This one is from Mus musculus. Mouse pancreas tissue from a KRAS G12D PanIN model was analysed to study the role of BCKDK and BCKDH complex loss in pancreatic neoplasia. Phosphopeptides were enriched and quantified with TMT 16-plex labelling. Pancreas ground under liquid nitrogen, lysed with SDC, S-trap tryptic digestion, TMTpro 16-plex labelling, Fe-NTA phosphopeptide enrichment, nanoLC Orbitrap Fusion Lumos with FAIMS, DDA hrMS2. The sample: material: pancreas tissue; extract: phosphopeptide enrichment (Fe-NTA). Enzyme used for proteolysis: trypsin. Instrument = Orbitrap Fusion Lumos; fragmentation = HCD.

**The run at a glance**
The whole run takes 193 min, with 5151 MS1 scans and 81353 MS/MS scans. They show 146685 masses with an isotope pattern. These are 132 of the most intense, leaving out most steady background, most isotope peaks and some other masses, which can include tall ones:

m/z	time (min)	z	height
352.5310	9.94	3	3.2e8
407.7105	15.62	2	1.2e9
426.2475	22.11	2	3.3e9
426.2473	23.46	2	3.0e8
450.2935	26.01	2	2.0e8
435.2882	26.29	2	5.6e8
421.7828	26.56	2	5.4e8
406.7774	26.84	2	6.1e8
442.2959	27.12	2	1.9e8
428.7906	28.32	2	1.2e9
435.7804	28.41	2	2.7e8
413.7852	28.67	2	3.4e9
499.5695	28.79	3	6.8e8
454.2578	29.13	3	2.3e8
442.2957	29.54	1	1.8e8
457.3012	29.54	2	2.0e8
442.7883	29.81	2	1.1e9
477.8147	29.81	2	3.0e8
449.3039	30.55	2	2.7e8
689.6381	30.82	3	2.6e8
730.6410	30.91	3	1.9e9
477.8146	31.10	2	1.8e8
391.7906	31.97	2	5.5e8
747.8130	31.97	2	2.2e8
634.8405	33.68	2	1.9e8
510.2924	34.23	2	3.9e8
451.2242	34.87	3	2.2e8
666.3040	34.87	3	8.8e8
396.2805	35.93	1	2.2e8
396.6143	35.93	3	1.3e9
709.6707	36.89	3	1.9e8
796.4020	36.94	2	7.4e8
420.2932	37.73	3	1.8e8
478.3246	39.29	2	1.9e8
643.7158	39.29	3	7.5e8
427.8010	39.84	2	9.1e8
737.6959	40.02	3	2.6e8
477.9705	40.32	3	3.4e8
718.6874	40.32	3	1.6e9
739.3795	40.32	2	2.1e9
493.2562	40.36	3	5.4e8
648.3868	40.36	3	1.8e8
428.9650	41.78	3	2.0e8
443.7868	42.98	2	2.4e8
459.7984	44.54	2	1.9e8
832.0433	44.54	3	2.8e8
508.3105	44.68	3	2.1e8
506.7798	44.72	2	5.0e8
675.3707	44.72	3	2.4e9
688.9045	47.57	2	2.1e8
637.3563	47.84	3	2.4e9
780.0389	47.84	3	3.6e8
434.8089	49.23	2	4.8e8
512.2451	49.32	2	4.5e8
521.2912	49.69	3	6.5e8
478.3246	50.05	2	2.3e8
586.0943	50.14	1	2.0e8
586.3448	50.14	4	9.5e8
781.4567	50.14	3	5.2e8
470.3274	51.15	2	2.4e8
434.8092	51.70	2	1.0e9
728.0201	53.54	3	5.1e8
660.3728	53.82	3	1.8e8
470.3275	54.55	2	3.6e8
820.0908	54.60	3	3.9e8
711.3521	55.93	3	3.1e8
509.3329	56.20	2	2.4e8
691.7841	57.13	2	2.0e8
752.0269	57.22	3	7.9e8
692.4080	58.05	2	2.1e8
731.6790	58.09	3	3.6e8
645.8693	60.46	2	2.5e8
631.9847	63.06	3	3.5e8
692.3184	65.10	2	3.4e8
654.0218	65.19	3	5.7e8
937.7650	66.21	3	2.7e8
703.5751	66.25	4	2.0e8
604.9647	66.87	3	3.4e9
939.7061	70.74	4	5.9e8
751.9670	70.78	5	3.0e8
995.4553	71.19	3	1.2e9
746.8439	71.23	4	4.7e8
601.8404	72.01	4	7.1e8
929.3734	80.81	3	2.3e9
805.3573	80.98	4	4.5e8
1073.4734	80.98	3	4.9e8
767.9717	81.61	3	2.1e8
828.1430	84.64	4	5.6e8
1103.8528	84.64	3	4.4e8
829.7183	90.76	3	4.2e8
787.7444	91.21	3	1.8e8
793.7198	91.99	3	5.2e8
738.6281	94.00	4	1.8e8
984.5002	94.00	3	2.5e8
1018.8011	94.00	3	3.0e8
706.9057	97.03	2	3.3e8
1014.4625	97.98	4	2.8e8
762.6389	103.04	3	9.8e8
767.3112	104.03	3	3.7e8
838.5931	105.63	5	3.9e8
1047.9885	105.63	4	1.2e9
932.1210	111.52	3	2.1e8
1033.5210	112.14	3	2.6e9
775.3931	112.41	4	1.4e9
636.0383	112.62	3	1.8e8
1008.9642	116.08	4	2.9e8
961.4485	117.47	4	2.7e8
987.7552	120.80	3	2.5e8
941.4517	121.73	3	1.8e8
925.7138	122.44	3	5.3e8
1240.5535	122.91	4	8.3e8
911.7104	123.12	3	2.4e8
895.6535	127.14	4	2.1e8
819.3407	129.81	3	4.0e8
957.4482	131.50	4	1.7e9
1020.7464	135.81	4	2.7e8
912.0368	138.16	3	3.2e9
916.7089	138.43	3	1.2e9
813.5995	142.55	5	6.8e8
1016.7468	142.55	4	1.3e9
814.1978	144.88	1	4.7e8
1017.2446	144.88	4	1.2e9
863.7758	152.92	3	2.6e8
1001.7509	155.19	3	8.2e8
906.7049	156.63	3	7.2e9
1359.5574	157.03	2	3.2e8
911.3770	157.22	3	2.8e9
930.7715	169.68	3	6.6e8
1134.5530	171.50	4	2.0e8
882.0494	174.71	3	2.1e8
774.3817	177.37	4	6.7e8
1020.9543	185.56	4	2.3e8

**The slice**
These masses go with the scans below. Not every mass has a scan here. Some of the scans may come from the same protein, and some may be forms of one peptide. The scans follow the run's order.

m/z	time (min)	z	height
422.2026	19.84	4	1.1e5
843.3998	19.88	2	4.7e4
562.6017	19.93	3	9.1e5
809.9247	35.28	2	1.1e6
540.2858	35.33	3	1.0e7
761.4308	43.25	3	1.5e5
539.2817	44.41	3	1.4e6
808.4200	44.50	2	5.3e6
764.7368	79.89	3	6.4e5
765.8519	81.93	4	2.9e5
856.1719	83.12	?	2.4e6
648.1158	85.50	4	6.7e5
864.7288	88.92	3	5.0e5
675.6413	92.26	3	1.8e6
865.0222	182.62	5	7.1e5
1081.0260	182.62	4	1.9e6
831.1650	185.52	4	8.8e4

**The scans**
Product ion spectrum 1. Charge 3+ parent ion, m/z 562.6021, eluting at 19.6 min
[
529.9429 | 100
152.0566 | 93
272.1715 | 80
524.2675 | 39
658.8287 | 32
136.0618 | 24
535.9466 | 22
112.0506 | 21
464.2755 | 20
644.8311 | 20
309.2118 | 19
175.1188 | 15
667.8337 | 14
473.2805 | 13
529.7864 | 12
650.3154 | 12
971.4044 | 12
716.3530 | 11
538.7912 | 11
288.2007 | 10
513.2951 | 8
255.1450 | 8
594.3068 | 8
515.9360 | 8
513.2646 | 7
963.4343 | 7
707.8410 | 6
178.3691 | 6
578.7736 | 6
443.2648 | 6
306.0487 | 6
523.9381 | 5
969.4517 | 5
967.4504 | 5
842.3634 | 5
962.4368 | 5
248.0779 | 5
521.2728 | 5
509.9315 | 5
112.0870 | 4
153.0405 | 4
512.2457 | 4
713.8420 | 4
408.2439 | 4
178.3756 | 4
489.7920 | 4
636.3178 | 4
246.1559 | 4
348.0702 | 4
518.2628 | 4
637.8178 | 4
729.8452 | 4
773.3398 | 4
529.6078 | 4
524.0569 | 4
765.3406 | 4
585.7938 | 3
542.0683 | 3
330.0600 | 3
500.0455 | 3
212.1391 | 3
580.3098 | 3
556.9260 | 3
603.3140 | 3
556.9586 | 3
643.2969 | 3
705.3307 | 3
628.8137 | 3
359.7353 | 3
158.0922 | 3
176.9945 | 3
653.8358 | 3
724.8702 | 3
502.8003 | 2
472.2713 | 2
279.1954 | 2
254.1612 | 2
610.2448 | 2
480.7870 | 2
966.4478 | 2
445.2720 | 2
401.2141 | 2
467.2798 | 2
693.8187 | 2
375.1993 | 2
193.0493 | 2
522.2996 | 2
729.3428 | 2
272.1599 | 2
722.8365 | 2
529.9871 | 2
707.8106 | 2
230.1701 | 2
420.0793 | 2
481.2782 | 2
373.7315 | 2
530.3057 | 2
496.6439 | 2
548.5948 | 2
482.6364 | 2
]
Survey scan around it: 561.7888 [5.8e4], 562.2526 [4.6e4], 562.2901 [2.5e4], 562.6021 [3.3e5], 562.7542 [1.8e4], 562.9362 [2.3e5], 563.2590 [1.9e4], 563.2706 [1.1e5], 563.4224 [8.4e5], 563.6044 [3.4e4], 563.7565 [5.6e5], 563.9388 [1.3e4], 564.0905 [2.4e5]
Candidate: [+304.2071]-RRES[+79.9663]QDEEPR - 0.99
From: Epidermal growth factor receptor kinase substrate 8-like protein 2 (Eps8l2, Q99K30)
Matched peaks: {"112.0870": "R-NH3 immonium", "158.0922": "y1-NH3+", "175.1188": "y1+", "254.1612": "y2-H2O+", "255.1450": "y2-NH3+", "272.1715": "y2+", "309.2118": "b2++", "373.7315": "b3++", "401.2141": "y3+", "408.2439": "b4-H3PO4++", "472.2713": "b5-H3PO4++", "512.2457": "y4-H2O+", "529.7864": "b6-H3PO4++", "529.9429": "parent-H3PO4+++", "556.9260": "parent-NH3+++", "578.7736": "b6++", "594.3068": "b7-H3PO4++", "643.2969": "b7++", "658.8287": "b8-H3PO4++", "707.8106": "b8++", "773.3398": "y6+", "842.3634": "y7-H3PO4+", "971.4044": "y8-H3PO4+"}

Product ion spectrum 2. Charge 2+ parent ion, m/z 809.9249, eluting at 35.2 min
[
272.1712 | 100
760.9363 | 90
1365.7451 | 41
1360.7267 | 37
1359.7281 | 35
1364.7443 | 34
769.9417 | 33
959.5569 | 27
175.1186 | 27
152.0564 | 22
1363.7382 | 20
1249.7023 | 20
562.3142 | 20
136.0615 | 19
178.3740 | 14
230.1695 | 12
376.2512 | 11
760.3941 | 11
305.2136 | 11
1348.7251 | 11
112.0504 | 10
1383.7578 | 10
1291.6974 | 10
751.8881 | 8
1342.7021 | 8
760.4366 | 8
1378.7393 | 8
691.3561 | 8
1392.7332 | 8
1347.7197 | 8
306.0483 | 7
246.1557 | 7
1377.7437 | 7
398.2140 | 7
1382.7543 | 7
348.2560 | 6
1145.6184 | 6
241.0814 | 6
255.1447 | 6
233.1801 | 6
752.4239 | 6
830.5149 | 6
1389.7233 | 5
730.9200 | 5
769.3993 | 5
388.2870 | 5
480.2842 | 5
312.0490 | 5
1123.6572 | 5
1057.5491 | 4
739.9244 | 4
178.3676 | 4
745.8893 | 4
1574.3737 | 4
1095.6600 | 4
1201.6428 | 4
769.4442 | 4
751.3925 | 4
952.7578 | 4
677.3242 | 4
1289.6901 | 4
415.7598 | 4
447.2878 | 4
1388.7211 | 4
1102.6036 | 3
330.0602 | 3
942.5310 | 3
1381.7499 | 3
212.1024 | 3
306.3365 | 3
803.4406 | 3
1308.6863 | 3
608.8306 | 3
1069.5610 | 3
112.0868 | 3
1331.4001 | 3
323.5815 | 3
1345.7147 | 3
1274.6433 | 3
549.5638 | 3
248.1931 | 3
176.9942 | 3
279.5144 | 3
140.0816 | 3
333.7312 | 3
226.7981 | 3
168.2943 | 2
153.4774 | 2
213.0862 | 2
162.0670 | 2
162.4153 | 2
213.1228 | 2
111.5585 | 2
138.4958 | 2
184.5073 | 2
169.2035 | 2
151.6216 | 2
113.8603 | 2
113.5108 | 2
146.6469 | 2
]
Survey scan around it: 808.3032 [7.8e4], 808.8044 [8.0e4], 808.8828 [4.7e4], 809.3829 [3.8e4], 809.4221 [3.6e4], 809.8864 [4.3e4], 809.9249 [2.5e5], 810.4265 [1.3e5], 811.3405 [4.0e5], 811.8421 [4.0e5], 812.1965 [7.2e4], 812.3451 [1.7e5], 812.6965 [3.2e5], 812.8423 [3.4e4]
Candidate: [+304.2071]-AADEK[+304.2071]GS[+79.9663]PR - 0.99
From: Splicing regulatory glutamine/lysine-rich protein 1 (Srek1, Q8BZX4)
Matched peaks: {"112.0868": "R-NH3 immonium", "175.1186": "y1+", "255.1447": "y2-NH3+", "272.1712": "y2+", "305.2136": "whole tag", "348.2560": "a1+", "376.2512": "b1+", "398.2140": "y4-H3PO4+", "415.7598": "y5-H3PO4++", "447.2878": "b2+", "480.2842": "y6-H3PO4++", "562.3142": "b3+", "691.3561": "b4+", "760.9363": "parent-H3PO4++", "830.5149": "y5-H3PO4+", "959.5569": "y6-H3PO4+", "1095.6600": "a5+", "1123.6572": "b5+", "1145.6184": "y8-H3PO4+", "1249.7023": "b7-H3PO4+"}

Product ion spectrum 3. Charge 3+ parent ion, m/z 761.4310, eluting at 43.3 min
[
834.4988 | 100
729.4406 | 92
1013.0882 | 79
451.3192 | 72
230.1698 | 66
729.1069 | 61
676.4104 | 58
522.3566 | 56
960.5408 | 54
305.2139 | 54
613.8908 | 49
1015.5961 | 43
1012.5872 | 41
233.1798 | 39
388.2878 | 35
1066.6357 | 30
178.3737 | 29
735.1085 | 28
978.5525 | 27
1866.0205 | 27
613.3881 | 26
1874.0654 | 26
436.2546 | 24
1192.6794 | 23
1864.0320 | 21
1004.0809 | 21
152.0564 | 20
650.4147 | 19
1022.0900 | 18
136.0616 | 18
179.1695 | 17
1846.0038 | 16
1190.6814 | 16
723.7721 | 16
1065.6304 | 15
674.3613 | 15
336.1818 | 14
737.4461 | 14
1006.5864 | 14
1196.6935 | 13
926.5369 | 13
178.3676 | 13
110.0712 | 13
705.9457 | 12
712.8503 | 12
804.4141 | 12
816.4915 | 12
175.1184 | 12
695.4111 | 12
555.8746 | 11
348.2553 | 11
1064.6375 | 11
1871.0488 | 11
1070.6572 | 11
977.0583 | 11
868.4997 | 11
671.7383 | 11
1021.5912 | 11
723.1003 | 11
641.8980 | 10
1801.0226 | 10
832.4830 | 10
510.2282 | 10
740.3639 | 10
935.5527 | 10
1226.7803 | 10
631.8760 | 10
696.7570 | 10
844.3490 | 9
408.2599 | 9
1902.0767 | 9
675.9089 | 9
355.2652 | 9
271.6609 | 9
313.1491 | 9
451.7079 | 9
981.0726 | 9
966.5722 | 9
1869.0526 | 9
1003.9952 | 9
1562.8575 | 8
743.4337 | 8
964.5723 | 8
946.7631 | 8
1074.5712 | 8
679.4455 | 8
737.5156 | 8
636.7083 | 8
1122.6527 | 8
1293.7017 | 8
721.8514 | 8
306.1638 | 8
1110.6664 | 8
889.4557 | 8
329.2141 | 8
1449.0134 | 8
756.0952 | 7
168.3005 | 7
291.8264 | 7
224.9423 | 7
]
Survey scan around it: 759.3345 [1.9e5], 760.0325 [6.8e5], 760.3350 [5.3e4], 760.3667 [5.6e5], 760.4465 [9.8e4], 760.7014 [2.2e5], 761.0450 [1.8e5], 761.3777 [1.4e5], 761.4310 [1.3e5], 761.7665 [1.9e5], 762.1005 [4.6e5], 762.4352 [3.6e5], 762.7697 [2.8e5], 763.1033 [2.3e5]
Candidate: no peptide assigned

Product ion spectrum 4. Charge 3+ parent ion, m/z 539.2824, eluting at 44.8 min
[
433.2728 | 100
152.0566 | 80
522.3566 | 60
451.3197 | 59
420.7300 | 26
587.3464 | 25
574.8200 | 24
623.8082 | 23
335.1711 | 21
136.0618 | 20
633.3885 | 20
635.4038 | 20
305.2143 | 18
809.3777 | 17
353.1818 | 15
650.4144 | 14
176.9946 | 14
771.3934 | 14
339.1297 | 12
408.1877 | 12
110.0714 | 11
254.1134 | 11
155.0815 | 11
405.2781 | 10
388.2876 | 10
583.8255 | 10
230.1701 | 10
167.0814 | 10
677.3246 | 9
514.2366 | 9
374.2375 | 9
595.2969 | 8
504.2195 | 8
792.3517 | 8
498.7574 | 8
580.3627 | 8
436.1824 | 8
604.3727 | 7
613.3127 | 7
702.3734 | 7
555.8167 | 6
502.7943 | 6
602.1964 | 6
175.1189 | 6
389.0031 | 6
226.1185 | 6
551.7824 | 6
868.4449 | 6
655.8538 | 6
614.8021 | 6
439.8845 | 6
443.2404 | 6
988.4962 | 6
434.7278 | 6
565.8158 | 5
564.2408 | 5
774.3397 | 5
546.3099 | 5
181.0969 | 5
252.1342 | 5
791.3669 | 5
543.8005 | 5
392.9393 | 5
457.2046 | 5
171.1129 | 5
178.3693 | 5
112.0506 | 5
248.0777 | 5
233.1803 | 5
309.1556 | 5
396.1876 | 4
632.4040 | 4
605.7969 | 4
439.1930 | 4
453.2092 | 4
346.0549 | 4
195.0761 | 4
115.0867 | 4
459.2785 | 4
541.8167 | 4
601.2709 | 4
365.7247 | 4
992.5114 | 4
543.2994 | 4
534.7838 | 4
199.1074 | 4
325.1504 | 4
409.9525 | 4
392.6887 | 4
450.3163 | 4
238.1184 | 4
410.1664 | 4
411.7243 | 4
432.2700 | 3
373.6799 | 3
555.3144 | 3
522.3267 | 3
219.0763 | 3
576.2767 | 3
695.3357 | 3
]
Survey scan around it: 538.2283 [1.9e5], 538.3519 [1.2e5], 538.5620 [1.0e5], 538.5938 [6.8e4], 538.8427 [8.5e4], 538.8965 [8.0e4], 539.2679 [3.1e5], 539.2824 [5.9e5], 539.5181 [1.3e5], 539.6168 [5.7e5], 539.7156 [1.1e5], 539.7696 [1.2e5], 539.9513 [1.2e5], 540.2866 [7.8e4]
Candidate: [+304.2071]-QPGDS[+79.9663]PQAK[+304.2071] - 0.98
From: Epidermal growth factor receptor kinase substrate 8-like protein 2 (Eps8l2, Q99K30)
Matched peaks: {"305.2143": "whole tag", "365.7247": "y4-NH3++", "374.2375": "y4++", "405.2781": "a1+", "433.2728": "b1+", "451.3197": "y1+", "522.3566": "y2+", "543.2994": "y8-H3PO4++", "543.8005": "y8-H3PO4++ M+1", "587.3464": "b3+", "632.4040": "y3-H2O+", "633.3885": "y3-NH3+", "650.4144": "y3+", "702.3734": "b4+", "771.3934": "b5-H3PO4+", "868.4449": "b6-H3PO4+"}

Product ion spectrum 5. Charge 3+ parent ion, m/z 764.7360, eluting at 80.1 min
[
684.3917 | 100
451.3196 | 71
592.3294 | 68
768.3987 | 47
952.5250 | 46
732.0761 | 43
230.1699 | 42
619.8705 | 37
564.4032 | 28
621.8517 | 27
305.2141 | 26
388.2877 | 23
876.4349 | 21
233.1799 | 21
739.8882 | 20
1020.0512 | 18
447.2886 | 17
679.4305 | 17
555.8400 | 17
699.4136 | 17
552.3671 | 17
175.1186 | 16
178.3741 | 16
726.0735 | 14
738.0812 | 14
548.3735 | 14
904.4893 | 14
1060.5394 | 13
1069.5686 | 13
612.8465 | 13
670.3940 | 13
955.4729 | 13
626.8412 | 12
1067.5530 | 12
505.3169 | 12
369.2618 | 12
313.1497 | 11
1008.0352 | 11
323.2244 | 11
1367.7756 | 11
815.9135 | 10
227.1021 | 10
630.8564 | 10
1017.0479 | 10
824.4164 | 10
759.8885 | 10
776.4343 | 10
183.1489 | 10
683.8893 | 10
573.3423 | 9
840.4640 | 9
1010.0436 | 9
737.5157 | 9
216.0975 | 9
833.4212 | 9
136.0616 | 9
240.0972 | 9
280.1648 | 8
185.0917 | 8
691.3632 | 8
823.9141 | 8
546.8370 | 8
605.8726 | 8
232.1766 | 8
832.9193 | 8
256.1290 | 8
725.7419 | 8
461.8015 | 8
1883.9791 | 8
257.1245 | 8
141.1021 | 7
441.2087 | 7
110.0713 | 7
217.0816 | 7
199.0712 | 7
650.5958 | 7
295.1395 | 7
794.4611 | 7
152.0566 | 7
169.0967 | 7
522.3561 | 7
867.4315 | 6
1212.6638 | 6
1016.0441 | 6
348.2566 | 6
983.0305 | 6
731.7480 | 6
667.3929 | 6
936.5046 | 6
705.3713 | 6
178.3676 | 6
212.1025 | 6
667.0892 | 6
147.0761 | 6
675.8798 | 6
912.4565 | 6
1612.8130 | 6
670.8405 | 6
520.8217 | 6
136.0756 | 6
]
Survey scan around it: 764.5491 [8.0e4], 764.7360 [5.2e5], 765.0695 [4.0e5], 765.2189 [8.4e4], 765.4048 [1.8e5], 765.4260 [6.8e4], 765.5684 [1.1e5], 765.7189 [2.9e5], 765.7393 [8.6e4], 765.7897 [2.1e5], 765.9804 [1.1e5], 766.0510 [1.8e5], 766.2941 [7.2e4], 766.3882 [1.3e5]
Candidate: [+304.2071]-K[+304.2071]S[+79.9663]SFSN[+0.9840]SADDIK[+304.2071] - 0.85
From: Chromobox protein homolog 5 (Cbx5, Q61686)
Matched peaks: {"305.2141": "whole tag", "369.2618": "b1++", "447.2886": "b3-H3PO4++", "451.3196": "y1+", "520.8217": "b4-H3PO4++", "564.4032": "y2+", "621.8517": "b6-H3PO4++", "670.8405": "b6++", "679.4305": "y3+", "732.0761": "parent-H3PO4+++", "737.5157": "b1+", "794.4611": "y4+", "815.9135": "b10-H3PO4++", "952.5250": "y6+", "1067.5530": "y7+"}

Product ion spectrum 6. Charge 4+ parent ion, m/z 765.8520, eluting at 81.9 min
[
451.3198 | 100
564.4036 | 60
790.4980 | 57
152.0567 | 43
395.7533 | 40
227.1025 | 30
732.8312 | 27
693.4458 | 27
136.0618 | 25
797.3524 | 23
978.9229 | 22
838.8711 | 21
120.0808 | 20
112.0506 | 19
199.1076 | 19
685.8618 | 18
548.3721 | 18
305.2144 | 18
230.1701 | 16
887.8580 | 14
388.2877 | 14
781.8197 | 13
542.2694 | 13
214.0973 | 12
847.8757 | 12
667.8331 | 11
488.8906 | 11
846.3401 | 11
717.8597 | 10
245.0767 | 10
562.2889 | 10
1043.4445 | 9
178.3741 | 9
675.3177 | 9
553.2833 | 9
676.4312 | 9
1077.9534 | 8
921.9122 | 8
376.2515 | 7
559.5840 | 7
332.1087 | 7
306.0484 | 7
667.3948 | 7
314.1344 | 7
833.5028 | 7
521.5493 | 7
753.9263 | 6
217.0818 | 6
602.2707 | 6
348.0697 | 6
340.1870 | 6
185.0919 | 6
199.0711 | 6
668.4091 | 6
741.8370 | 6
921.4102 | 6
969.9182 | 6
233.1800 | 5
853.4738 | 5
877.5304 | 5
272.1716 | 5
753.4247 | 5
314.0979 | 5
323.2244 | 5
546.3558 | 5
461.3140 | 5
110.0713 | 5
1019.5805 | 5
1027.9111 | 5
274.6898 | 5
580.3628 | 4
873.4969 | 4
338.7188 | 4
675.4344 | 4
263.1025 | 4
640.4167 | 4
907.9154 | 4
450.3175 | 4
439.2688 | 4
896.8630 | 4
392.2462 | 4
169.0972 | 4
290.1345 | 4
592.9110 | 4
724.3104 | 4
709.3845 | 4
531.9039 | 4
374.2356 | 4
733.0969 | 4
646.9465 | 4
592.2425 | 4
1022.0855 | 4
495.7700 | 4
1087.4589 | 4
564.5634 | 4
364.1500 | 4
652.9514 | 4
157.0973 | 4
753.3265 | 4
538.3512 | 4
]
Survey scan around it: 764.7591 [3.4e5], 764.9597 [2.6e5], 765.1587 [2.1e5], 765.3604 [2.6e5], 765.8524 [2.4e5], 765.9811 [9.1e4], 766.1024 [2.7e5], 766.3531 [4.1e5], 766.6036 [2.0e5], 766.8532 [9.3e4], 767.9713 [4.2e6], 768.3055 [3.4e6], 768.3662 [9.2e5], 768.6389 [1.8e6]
Candidate: [+304.2071]-RHS[+79.9663]WHDEDDETFDESPELK[+304.2071] - 0.99
From: Protein piccolo (Pclo, Q9QYX7)
Matched peaks: {"110.0713": "H immonium", "120.0808": "F immonium", "157.0973": "int. SP-CO", "185.0919": "int. SP", "199.0711": "int. ES-H2O", "199.1076": "int. PE-CO", "217.0818": "int. ES", "227.1025": "int. PE", "245.0767": "int. DE", "263.1025": "int. FD", "305.2144": "whole tag", "314.0979": "int. DES-H2O", "314.1344": "int. ESP", "332.1087": "int. DES", "340.1870": "int. PEL", "364.1500": "int. TFD", "395.7533": "y4++", "439.2688": "y5++", "451.3198": "y1+", "461.3140": "b1+", "495.7700": "b5-H3PO4++", "521.5493": "b9+++", "553.2833": "b6-H3PO4++", "564.4036": "y2+", "564.5634": "b10+++", "580.3628": "b2-H2O+", "602.2707": "b6++", "667.3948": "b3-H3PO4+", "675.3177": "b8-H3PO4++", "675.4344": "y3-H2O+", "693.4458": "y3+", "724.3104": "b8++", "732.8312": "b9-H3PO4++", "781.8197": "b9++", "790.4980": "y4+", "797.3524": "b10-H3PO4++", "846.3401": "b10++", "847.8757": "b11-H3PO4++", "853.4738": "b4-H3PO4+", "877.5304": "y5+", "887.8580": "b11-H2O++", "896.8630": "b11++", "921.4102": "b12-H3PO4++", "921.9122": "b12-H3PO4++ M+1", "978.9229": "b13-H3PO4++", "1027.9111": "b13++", "1043.4445": "b14-H3PO4++"}

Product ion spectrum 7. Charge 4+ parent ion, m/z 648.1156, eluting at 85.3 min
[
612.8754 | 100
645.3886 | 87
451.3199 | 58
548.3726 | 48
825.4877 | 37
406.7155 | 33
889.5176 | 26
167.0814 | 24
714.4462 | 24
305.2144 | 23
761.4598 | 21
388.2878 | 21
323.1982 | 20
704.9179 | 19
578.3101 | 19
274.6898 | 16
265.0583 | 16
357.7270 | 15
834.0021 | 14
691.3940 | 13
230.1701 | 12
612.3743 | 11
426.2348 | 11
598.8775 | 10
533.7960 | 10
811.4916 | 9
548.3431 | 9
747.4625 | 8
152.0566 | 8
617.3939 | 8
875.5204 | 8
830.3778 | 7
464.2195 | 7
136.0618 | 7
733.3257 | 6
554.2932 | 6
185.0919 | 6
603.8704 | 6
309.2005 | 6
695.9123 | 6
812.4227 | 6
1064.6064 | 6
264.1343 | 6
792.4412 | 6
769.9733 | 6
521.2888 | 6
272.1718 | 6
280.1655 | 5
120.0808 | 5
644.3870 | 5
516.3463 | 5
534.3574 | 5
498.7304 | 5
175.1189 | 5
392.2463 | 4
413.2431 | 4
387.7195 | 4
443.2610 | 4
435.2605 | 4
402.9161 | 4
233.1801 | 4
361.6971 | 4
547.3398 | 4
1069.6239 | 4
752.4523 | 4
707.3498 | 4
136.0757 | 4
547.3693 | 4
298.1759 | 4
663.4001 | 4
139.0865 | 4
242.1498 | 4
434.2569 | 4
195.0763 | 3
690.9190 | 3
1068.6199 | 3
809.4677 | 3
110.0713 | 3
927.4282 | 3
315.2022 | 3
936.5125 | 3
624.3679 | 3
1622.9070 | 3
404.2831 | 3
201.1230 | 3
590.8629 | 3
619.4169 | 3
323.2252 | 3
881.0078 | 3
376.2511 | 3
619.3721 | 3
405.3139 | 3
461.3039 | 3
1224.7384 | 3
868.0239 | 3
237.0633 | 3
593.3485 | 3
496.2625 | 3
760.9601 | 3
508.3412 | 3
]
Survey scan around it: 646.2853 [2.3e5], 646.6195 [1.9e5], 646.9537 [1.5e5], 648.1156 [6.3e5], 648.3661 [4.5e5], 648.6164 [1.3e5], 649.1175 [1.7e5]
Candidate: [+304.2071]-SEGITK[+304.2071]PSLQQPS[+79.9663]PK[+304.2071] - 0.99
From: Protein piccolo (Pclo, Q9QYX7)
Matched peaks: {"167.0814": "int. PS-H2O", "185.0919": "int. PS", "201.1230": "int. SL", "237.0633": "int. PS[+79.9663]-CO", "242.1498": "int. LQ", "265.0583": "int. PS[+79.9663]", "274.6898": "y2++", "280.1655": "int. PSL-H2O", "298.1759": "int. PSL", "305.2144": "whole tag", "309.2005": "y3-H3PO4++", "357.7270": "y4-H3PO4++", "392.2463": "b1+", "406.7155": "y4++", "426.2348": "int. PSLQ", "451.3199": "y1+", "516.3463": "int. TK[+304.2071]-H2O", "521.2888": "b2+", "534.3574": "int. TK[+304.2071]", "548.3726": "y2+", "554.2932": "int. PSLQQ", "578.3101": "b3+", "603.8704": "b6-H2O++", "612.8754": "b6++", "617.3939": "y3-H3PO4+", "663.4001": "a4+", "691.3940": "b4+", "695.9123": "b8-H2O++", "704.9179": "b8++", "714.4462": "y4-H3PO4+", "752.4523": "b9-H2O++", "761.4598": "b9++", "792.4412": "b5+", "812.4227": "y4+", "825.4877": "b10++", "881.0078": "b11-NH3++", "889.5176": "b11++", "1224.7384": "b6+"}

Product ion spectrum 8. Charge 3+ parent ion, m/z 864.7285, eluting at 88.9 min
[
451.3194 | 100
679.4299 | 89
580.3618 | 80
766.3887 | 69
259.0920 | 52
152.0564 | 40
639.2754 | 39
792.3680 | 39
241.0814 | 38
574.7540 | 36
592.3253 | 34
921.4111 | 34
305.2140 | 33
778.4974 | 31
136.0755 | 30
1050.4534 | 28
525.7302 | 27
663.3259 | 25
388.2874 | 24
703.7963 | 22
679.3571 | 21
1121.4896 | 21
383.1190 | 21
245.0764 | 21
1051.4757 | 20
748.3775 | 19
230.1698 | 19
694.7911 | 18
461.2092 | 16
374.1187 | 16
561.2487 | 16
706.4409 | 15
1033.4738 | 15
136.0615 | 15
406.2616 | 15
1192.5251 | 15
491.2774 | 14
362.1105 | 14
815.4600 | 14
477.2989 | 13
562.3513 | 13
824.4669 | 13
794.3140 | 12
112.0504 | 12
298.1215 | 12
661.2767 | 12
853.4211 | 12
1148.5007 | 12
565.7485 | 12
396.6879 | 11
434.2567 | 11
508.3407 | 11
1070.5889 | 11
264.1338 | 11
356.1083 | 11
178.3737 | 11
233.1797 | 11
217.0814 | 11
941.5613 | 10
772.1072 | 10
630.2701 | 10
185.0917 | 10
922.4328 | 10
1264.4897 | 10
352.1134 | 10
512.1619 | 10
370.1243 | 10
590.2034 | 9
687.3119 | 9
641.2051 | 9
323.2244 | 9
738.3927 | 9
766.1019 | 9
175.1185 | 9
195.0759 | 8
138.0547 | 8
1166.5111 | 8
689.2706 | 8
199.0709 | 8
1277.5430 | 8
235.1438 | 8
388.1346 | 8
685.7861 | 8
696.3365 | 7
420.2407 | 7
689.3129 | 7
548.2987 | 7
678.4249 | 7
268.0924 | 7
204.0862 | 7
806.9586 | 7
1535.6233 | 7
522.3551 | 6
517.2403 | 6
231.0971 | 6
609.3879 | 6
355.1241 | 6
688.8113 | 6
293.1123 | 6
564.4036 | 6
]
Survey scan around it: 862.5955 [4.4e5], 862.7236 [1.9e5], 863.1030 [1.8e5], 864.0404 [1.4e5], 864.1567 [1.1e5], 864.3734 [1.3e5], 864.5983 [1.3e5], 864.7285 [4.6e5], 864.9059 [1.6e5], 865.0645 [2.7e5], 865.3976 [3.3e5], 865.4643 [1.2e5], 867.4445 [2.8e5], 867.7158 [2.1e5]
Candidate: [+304.2071]-TADSSSS[+79.9663]EDEEEYVVEK[+304.2071] - 0.95
From: Chromobox protein homolog 5 (Cbx5, Q61686)
Matched peaks: {"136.0755": "Y immonium", "305.2140": "whole tag", "356.1083": "int. EDE-H2O", "370.1243": "int. EEE-H2O", "374.1187": "int. EDE", "388.1346": "int. EEE", "406.2616": "b1+", "451.3194": "y1+", "477.2989": "b2+", "562.3513": "y2-H2O+", "580.3618": "y2+", "592.3253": "b3+", "679.3571": "b4+", "679.4299": "y3+", "738.3927": "a5+", "748.3775": "b5-H2O+", "766.3887": "b5+", "778.4974": "y4+", "853.4211": "b6+", "941.5613": "y5+", "1051.4757": "b8-H3PO4+", "1166.5111": "b9-H3PO4+", "1264.4897": "b9+"}

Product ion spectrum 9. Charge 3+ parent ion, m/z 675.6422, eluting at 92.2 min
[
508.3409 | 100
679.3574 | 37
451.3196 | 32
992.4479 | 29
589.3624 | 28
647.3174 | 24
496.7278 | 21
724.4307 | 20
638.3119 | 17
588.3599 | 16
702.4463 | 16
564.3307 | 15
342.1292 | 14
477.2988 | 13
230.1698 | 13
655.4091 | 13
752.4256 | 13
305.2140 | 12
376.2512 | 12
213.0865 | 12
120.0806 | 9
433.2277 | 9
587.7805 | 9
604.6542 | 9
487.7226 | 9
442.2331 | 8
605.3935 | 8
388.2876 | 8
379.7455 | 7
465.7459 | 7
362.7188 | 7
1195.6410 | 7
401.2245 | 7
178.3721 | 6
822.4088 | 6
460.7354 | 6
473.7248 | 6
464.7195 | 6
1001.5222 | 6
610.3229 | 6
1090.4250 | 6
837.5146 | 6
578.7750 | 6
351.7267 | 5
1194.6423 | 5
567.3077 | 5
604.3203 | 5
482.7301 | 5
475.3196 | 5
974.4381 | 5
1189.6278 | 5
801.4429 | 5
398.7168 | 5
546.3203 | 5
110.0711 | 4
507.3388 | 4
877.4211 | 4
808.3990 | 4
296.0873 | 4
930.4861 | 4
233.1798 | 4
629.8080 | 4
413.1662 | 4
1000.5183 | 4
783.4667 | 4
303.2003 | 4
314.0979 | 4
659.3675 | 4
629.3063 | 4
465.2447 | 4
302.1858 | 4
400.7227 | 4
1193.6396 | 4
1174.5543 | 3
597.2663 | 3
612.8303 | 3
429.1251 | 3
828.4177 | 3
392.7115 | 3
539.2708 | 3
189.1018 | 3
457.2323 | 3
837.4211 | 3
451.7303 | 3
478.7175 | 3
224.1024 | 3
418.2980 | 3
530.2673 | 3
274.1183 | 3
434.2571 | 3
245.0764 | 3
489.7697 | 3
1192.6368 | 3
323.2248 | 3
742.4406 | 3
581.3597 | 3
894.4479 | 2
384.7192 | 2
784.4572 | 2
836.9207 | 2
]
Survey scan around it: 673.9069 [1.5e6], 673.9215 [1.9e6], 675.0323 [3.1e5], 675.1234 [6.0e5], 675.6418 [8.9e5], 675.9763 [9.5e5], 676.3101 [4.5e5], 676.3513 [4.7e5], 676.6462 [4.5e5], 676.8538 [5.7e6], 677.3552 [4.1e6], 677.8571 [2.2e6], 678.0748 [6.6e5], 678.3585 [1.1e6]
Candidate: [+304.2071]-ATSDES[+79.9663]DIS[+79.9663]FGK[+304.2071] - 0.99
From: Claudin-15 (Cldn15, Q9Z0S5)
Matched peaks: {"120.0806": "F immonium", "305.2140": "whole tag", "362.7188": "y4-H3PO4++", "376.2512": "b1+", "451.3196": "y1+", "477.2988": "b2+", "508.3409": "y2+", "546.3203": "b3-H2O+", "564.3307": "b3+", "655.4091": "y3+", "679.3574": "b4+", "724.4307": "y4-H3PO4+", "808.3990": "b5+", "822.4088": "y4+", "837.5146": "y5-H3PO4+", "877.4211": "b6-H3PO4+", "992.4479": "b7-H3PO4+", "1090.4250": "b7+"}

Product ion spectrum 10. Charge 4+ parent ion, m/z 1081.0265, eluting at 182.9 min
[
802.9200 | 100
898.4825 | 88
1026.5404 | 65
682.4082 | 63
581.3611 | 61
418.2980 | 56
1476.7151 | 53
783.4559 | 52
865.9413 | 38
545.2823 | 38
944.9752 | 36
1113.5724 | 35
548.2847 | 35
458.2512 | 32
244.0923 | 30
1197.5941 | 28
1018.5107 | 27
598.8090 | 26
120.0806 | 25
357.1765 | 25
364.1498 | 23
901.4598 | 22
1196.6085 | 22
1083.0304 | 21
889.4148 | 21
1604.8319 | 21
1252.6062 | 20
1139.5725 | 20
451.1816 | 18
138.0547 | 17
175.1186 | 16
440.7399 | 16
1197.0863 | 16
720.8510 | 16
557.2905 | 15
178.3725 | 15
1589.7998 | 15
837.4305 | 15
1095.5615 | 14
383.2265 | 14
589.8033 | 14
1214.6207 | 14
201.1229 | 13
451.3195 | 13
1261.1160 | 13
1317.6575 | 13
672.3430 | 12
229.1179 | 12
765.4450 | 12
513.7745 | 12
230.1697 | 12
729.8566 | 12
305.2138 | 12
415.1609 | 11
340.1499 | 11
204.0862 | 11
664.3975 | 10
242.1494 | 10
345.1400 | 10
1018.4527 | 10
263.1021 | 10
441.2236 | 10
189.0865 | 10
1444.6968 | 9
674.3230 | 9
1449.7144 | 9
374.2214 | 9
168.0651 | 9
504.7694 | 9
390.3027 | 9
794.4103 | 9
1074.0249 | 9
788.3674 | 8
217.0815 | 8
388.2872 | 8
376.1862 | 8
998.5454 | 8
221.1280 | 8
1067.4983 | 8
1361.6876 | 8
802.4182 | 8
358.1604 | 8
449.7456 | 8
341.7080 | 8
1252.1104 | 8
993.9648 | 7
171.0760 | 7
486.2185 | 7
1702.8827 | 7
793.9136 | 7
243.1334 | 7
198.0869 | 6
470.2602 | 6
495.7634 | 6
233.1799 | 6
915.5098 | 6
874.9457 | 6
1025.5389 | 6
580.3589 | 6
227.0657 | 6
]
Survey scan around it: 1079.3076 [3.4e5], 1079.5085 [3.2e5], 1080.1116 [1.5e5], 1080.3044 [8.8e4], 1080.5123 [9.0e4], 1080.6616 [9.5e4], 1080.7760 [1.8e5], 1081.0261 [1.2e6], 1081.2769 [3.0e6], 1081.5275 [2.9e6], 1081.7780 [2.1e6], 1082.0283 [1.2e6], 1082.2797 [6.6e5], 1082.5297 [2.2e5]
Candidate: [+304.2071]-LYTTDQSTFDILQDLEFSAGS[+79.9663]PGK[+304.2071]ETNESPWR - 0.99
From: Glucocorticoid receptor (Nr3c1, P06537)
Matched peaks: {"120.0806": "F immonium", "171.0760": "int. ST-H2O", "175.1186": "y1+", "189.0865": "int. ST", "201.1229": "int. DI-CO", "217.0815": "int. TD", "229.1179": "int. DI", "242.1494": "int. LQ", "243.1334": "int. LE", "244.0923": "int. DQ", "263.1021": "int. FD", "305.2138": "whole tag", "340.1499": "int. DLE-H2O", "345.1400": "int. TDQ", "357.1765": "int. LQD", "358.1604": "int. DLE", "364.1498": "int. TFD", "376.1862": "int. FDI", "390.3027": "a1+", "418.2980": "b1+", "441.2236": "y3-NH3+", "451.1816": "int. STFD", "458.2512": "y3+", "470.2602": "int. DILQ", "486.2185": "int. QDLE", "545.2823": "y4+", "581.3611": "b2+", "664.3975": "b3-H2O+", "674.3230": "y5+", "682.4082": "b3+", "765.4450": "b4-H2O+", "783.4559": "b4+", "788.3674": "y6+", "793.9136": "y11-H2O++", "794.4103": "y11-NH3++", "802.9200": "y11++", "837.4305": "y12-H3PO4++", "865.9413": "y13-H3PO4++", "889.4148": "y7+", "898.4825": "b5+", "901.4598": "y14-H3PO4++", "944.9752": "y15-H3PO4++", "993.9648": "y15++", "998.5454": "a6+", "1018.4527": "y8+", "1018.5107": "y16-H3PO4++", "1026.5404": "b6+", "1067.4983": "y16++", "1083.0304": "y17-H3PO4++", "1095.5615": "b7-H2O+", "1113.5724": "b7+", "1139.5725": "y18-H3PO4++", "1196.6085": "b8-H2O+", "1197.0863": "y19-H3PO4++", "1197.5941": "b8-NH3+", "1214.6207": "b8+", "1261.1160": "y20-H3PO4++", "1317.6575": "y21-H3PO4++", "1361.6876": "b9+", "1476.7151": "b10+", "1589.7998": "b11+", "1604.8319": "y11+", "1702.8827": "b12+"}

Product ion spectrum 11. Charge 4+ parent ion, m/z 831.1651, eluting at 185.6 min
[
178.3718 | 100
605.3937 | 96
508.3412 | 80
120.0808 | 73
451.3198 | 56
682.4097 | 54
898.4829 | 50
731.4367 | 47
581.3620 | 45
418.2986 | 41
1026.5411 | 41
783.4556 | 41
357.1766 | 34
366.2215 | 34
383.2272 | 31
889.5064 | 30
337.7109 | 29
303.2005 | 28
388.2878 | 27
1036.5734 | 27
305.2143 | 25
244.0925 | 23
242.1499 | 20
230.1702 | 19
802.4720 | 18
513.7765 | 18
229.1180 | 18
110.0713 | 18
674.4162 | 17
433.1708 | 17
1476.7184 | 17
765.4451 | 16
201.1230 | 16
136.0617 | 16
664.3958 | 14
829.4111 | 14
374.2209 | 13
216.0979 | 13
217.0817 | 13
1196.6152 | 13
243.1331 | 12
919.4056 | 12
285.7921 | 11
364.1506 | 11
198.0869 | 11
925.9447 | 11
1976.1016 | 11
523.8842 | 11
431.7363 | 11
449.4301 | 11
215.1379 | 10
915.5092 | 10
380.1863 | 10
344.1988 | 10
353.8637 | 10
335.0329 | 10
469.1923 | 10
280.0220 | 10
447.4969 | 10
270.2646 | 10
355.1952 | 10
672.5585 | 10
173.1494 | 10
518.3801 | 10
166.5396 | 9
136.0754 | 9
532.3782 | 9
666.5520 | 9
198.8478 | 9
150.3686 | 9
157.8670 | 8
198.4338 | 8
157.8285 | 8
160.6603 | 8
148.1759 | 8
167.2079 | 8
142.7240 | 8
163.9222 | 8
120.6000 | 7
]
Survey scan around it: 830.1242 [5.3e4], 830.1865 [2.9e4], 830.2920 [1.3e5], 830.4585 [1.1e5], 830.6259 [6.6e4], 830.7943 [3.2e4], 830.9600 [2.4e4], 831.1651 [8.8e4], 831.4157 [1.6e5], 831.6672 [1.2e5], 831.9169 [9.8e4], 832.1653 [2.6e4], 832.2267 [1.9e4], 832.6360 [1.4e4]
Against scan 10, the neutral mass is about 999.45 Da lighter. Recurring here: scan 10's b1+, b2+, b3+, b4+, b5+, b6+ and b10+. Moved by the same mass, divided by the ion's charge: scan 10's y11+ to 605.3937 (y3+ here), y11++ to 303.2005 (y3++ here).
Candidate: [+304.2071]-LYTTDQSTFDILQDLEFSAGS[+79.9663]PGK[+304.2071] - 0.99
From: Glucocorticoid receptor (Nr3c1, P06537)
Matched peaks: {"120.0808": "F immonium", "136.0754": "Y immonium", "198.0869": "int. QS-H2O", "201.1230": "int. DI-CO", "215.1379": "int. LE-CO", "216.0979": "int. QS", "217.0817": "int. TD", "229.1180": "int. DI", "242.1499": "int. LQ", "243.1331": "int. LE", "244.0925": "int. DQ", "303.2005": "y3++", "305.2143": "whole tag", "337.7109": "y4-H3PO4++", "357.1766": "int. LQD", "364.1506": "int. TFD", "366.2215": "y5-H3PO4++", "418.2986": "b1+", "451.3198": "y1+", "508.3412": "y2+", "581.3620": "b2+", "605.3937": "y3+", "664.3958": "b3-H2O+", "674.4162": "y4-H3PO4+", "682.4097": "b3+", "731.4367": "y5-H3PO4+", "765.4451": "b4-H2O+", "783.4556": "b4+", "802.4720": "y6-H3PO4+", "829.4111": "y5+", "889.5064": "y7-H3PO4+", "898.4829": "b5+", "1026.5411": "b6+", "1036.5734": "y8-H3PO4+", "1196.6152": "b8-H2O+", "1476.7184": "b10+"}

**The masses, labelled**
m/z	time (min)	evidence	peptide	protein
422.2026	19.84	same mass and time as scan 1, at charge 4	[+304.2071]-RRES[+79.9663]QDEEPR	Eps8l2
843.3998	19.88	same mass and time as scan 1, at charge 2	[+304.2071]-RRES[+79.9663]QDEEPR	Eps8l2
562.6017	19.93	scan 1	[+304.2071]-RRES[+79.9663]QDEEPR	Eps8l2
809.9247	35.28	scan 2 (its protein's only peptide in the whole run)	[+304.2071]-AADEK[+304.2071]GS[+79.9663]PR	Srek1 (rests on one peptide)
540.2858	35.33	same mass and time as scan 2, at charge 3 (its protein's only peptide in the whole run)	[+304.2071]-AADEK[+304.2071]GS[+79.9663]PR	Srek1 (rests on one peptide)
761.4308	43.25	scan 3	no label	-
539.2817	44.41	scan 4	[+304.2071]-QPGDS[+79.9663]PQAK[+304.2071]	Eps8l2
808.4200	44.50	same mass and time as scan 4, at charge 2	[+304.2071]-QPGDS[+79.9663]PQAK[+304.2071]	Eps8l2
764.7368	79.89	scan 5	[+304.2071]-K[+304.2071]S[+79.9663]SFSN[+0.9840]SADDIK[+304.2071]	Cbx5
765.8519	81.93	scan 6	[+304.2071]-RHS[+79.9663]WHDEDDETFDESPELK[+304.2071]	Pclo
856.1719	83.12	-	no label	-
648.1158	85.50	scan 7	[+304.2071]-SEGITK[+304.2071]PSLQQPS[+79.9663]PK[+304.2071]	Pclo
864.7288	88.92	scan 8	[+304.2071]-TADSSSS[+79.9663]EDEEEYVVEK[+304.2071]	Cbx5
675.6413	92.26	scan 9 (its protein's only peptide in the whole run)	[+304.2071]-ATSDES[+79.9663]DIS[+79.9663]FGK[+304.2071]	Cldn15 (rests on one peptide)
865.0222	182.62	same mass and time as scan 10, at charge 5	[+304.2071]-LYTTDQSTFDILQDLEFSAGS[+79.9663]PGK[+304.2071]ETNESPWR	Nr3c1
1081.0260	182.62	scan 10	[+304.2071]-LYTTDQSTFDILQDLEFSAGS[+79.9663]PGK[+304.2071]ETNESPWR	Nr3c1
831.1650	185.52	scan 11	[+304.2071]-LYTTDQSTFDILQDLEFSAGS[+79.9663]PGK[+304.2071]	Nr3c1

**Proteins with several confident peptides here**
- Scans 1 and 4: 2 peptides of Epidermal growth factor receptor kinase substrate 8-like protein 2 (Eps8l2, Q99K30). These scans cover residues 213-221 and 239-248 of its 729 residues.
- Scans 5 and 8: 2 peptides of Chromobox protein homolog 5 (Cbx5, Q61686). These scans cover residues 8-24 and 91-102 of its 191 residues.
- Scans 6 and 7: 2 peptides of Protein piccolo (Pclo, Q9QYX7). These scans cover residues 200-214 and 1561-1579 of its 5068 residues.
- Scans 10 and 11: 2 peptides of Glucocorticoid receptor (Nr3c1, P06537). These scans cover residues 201-232 of its 792 residues.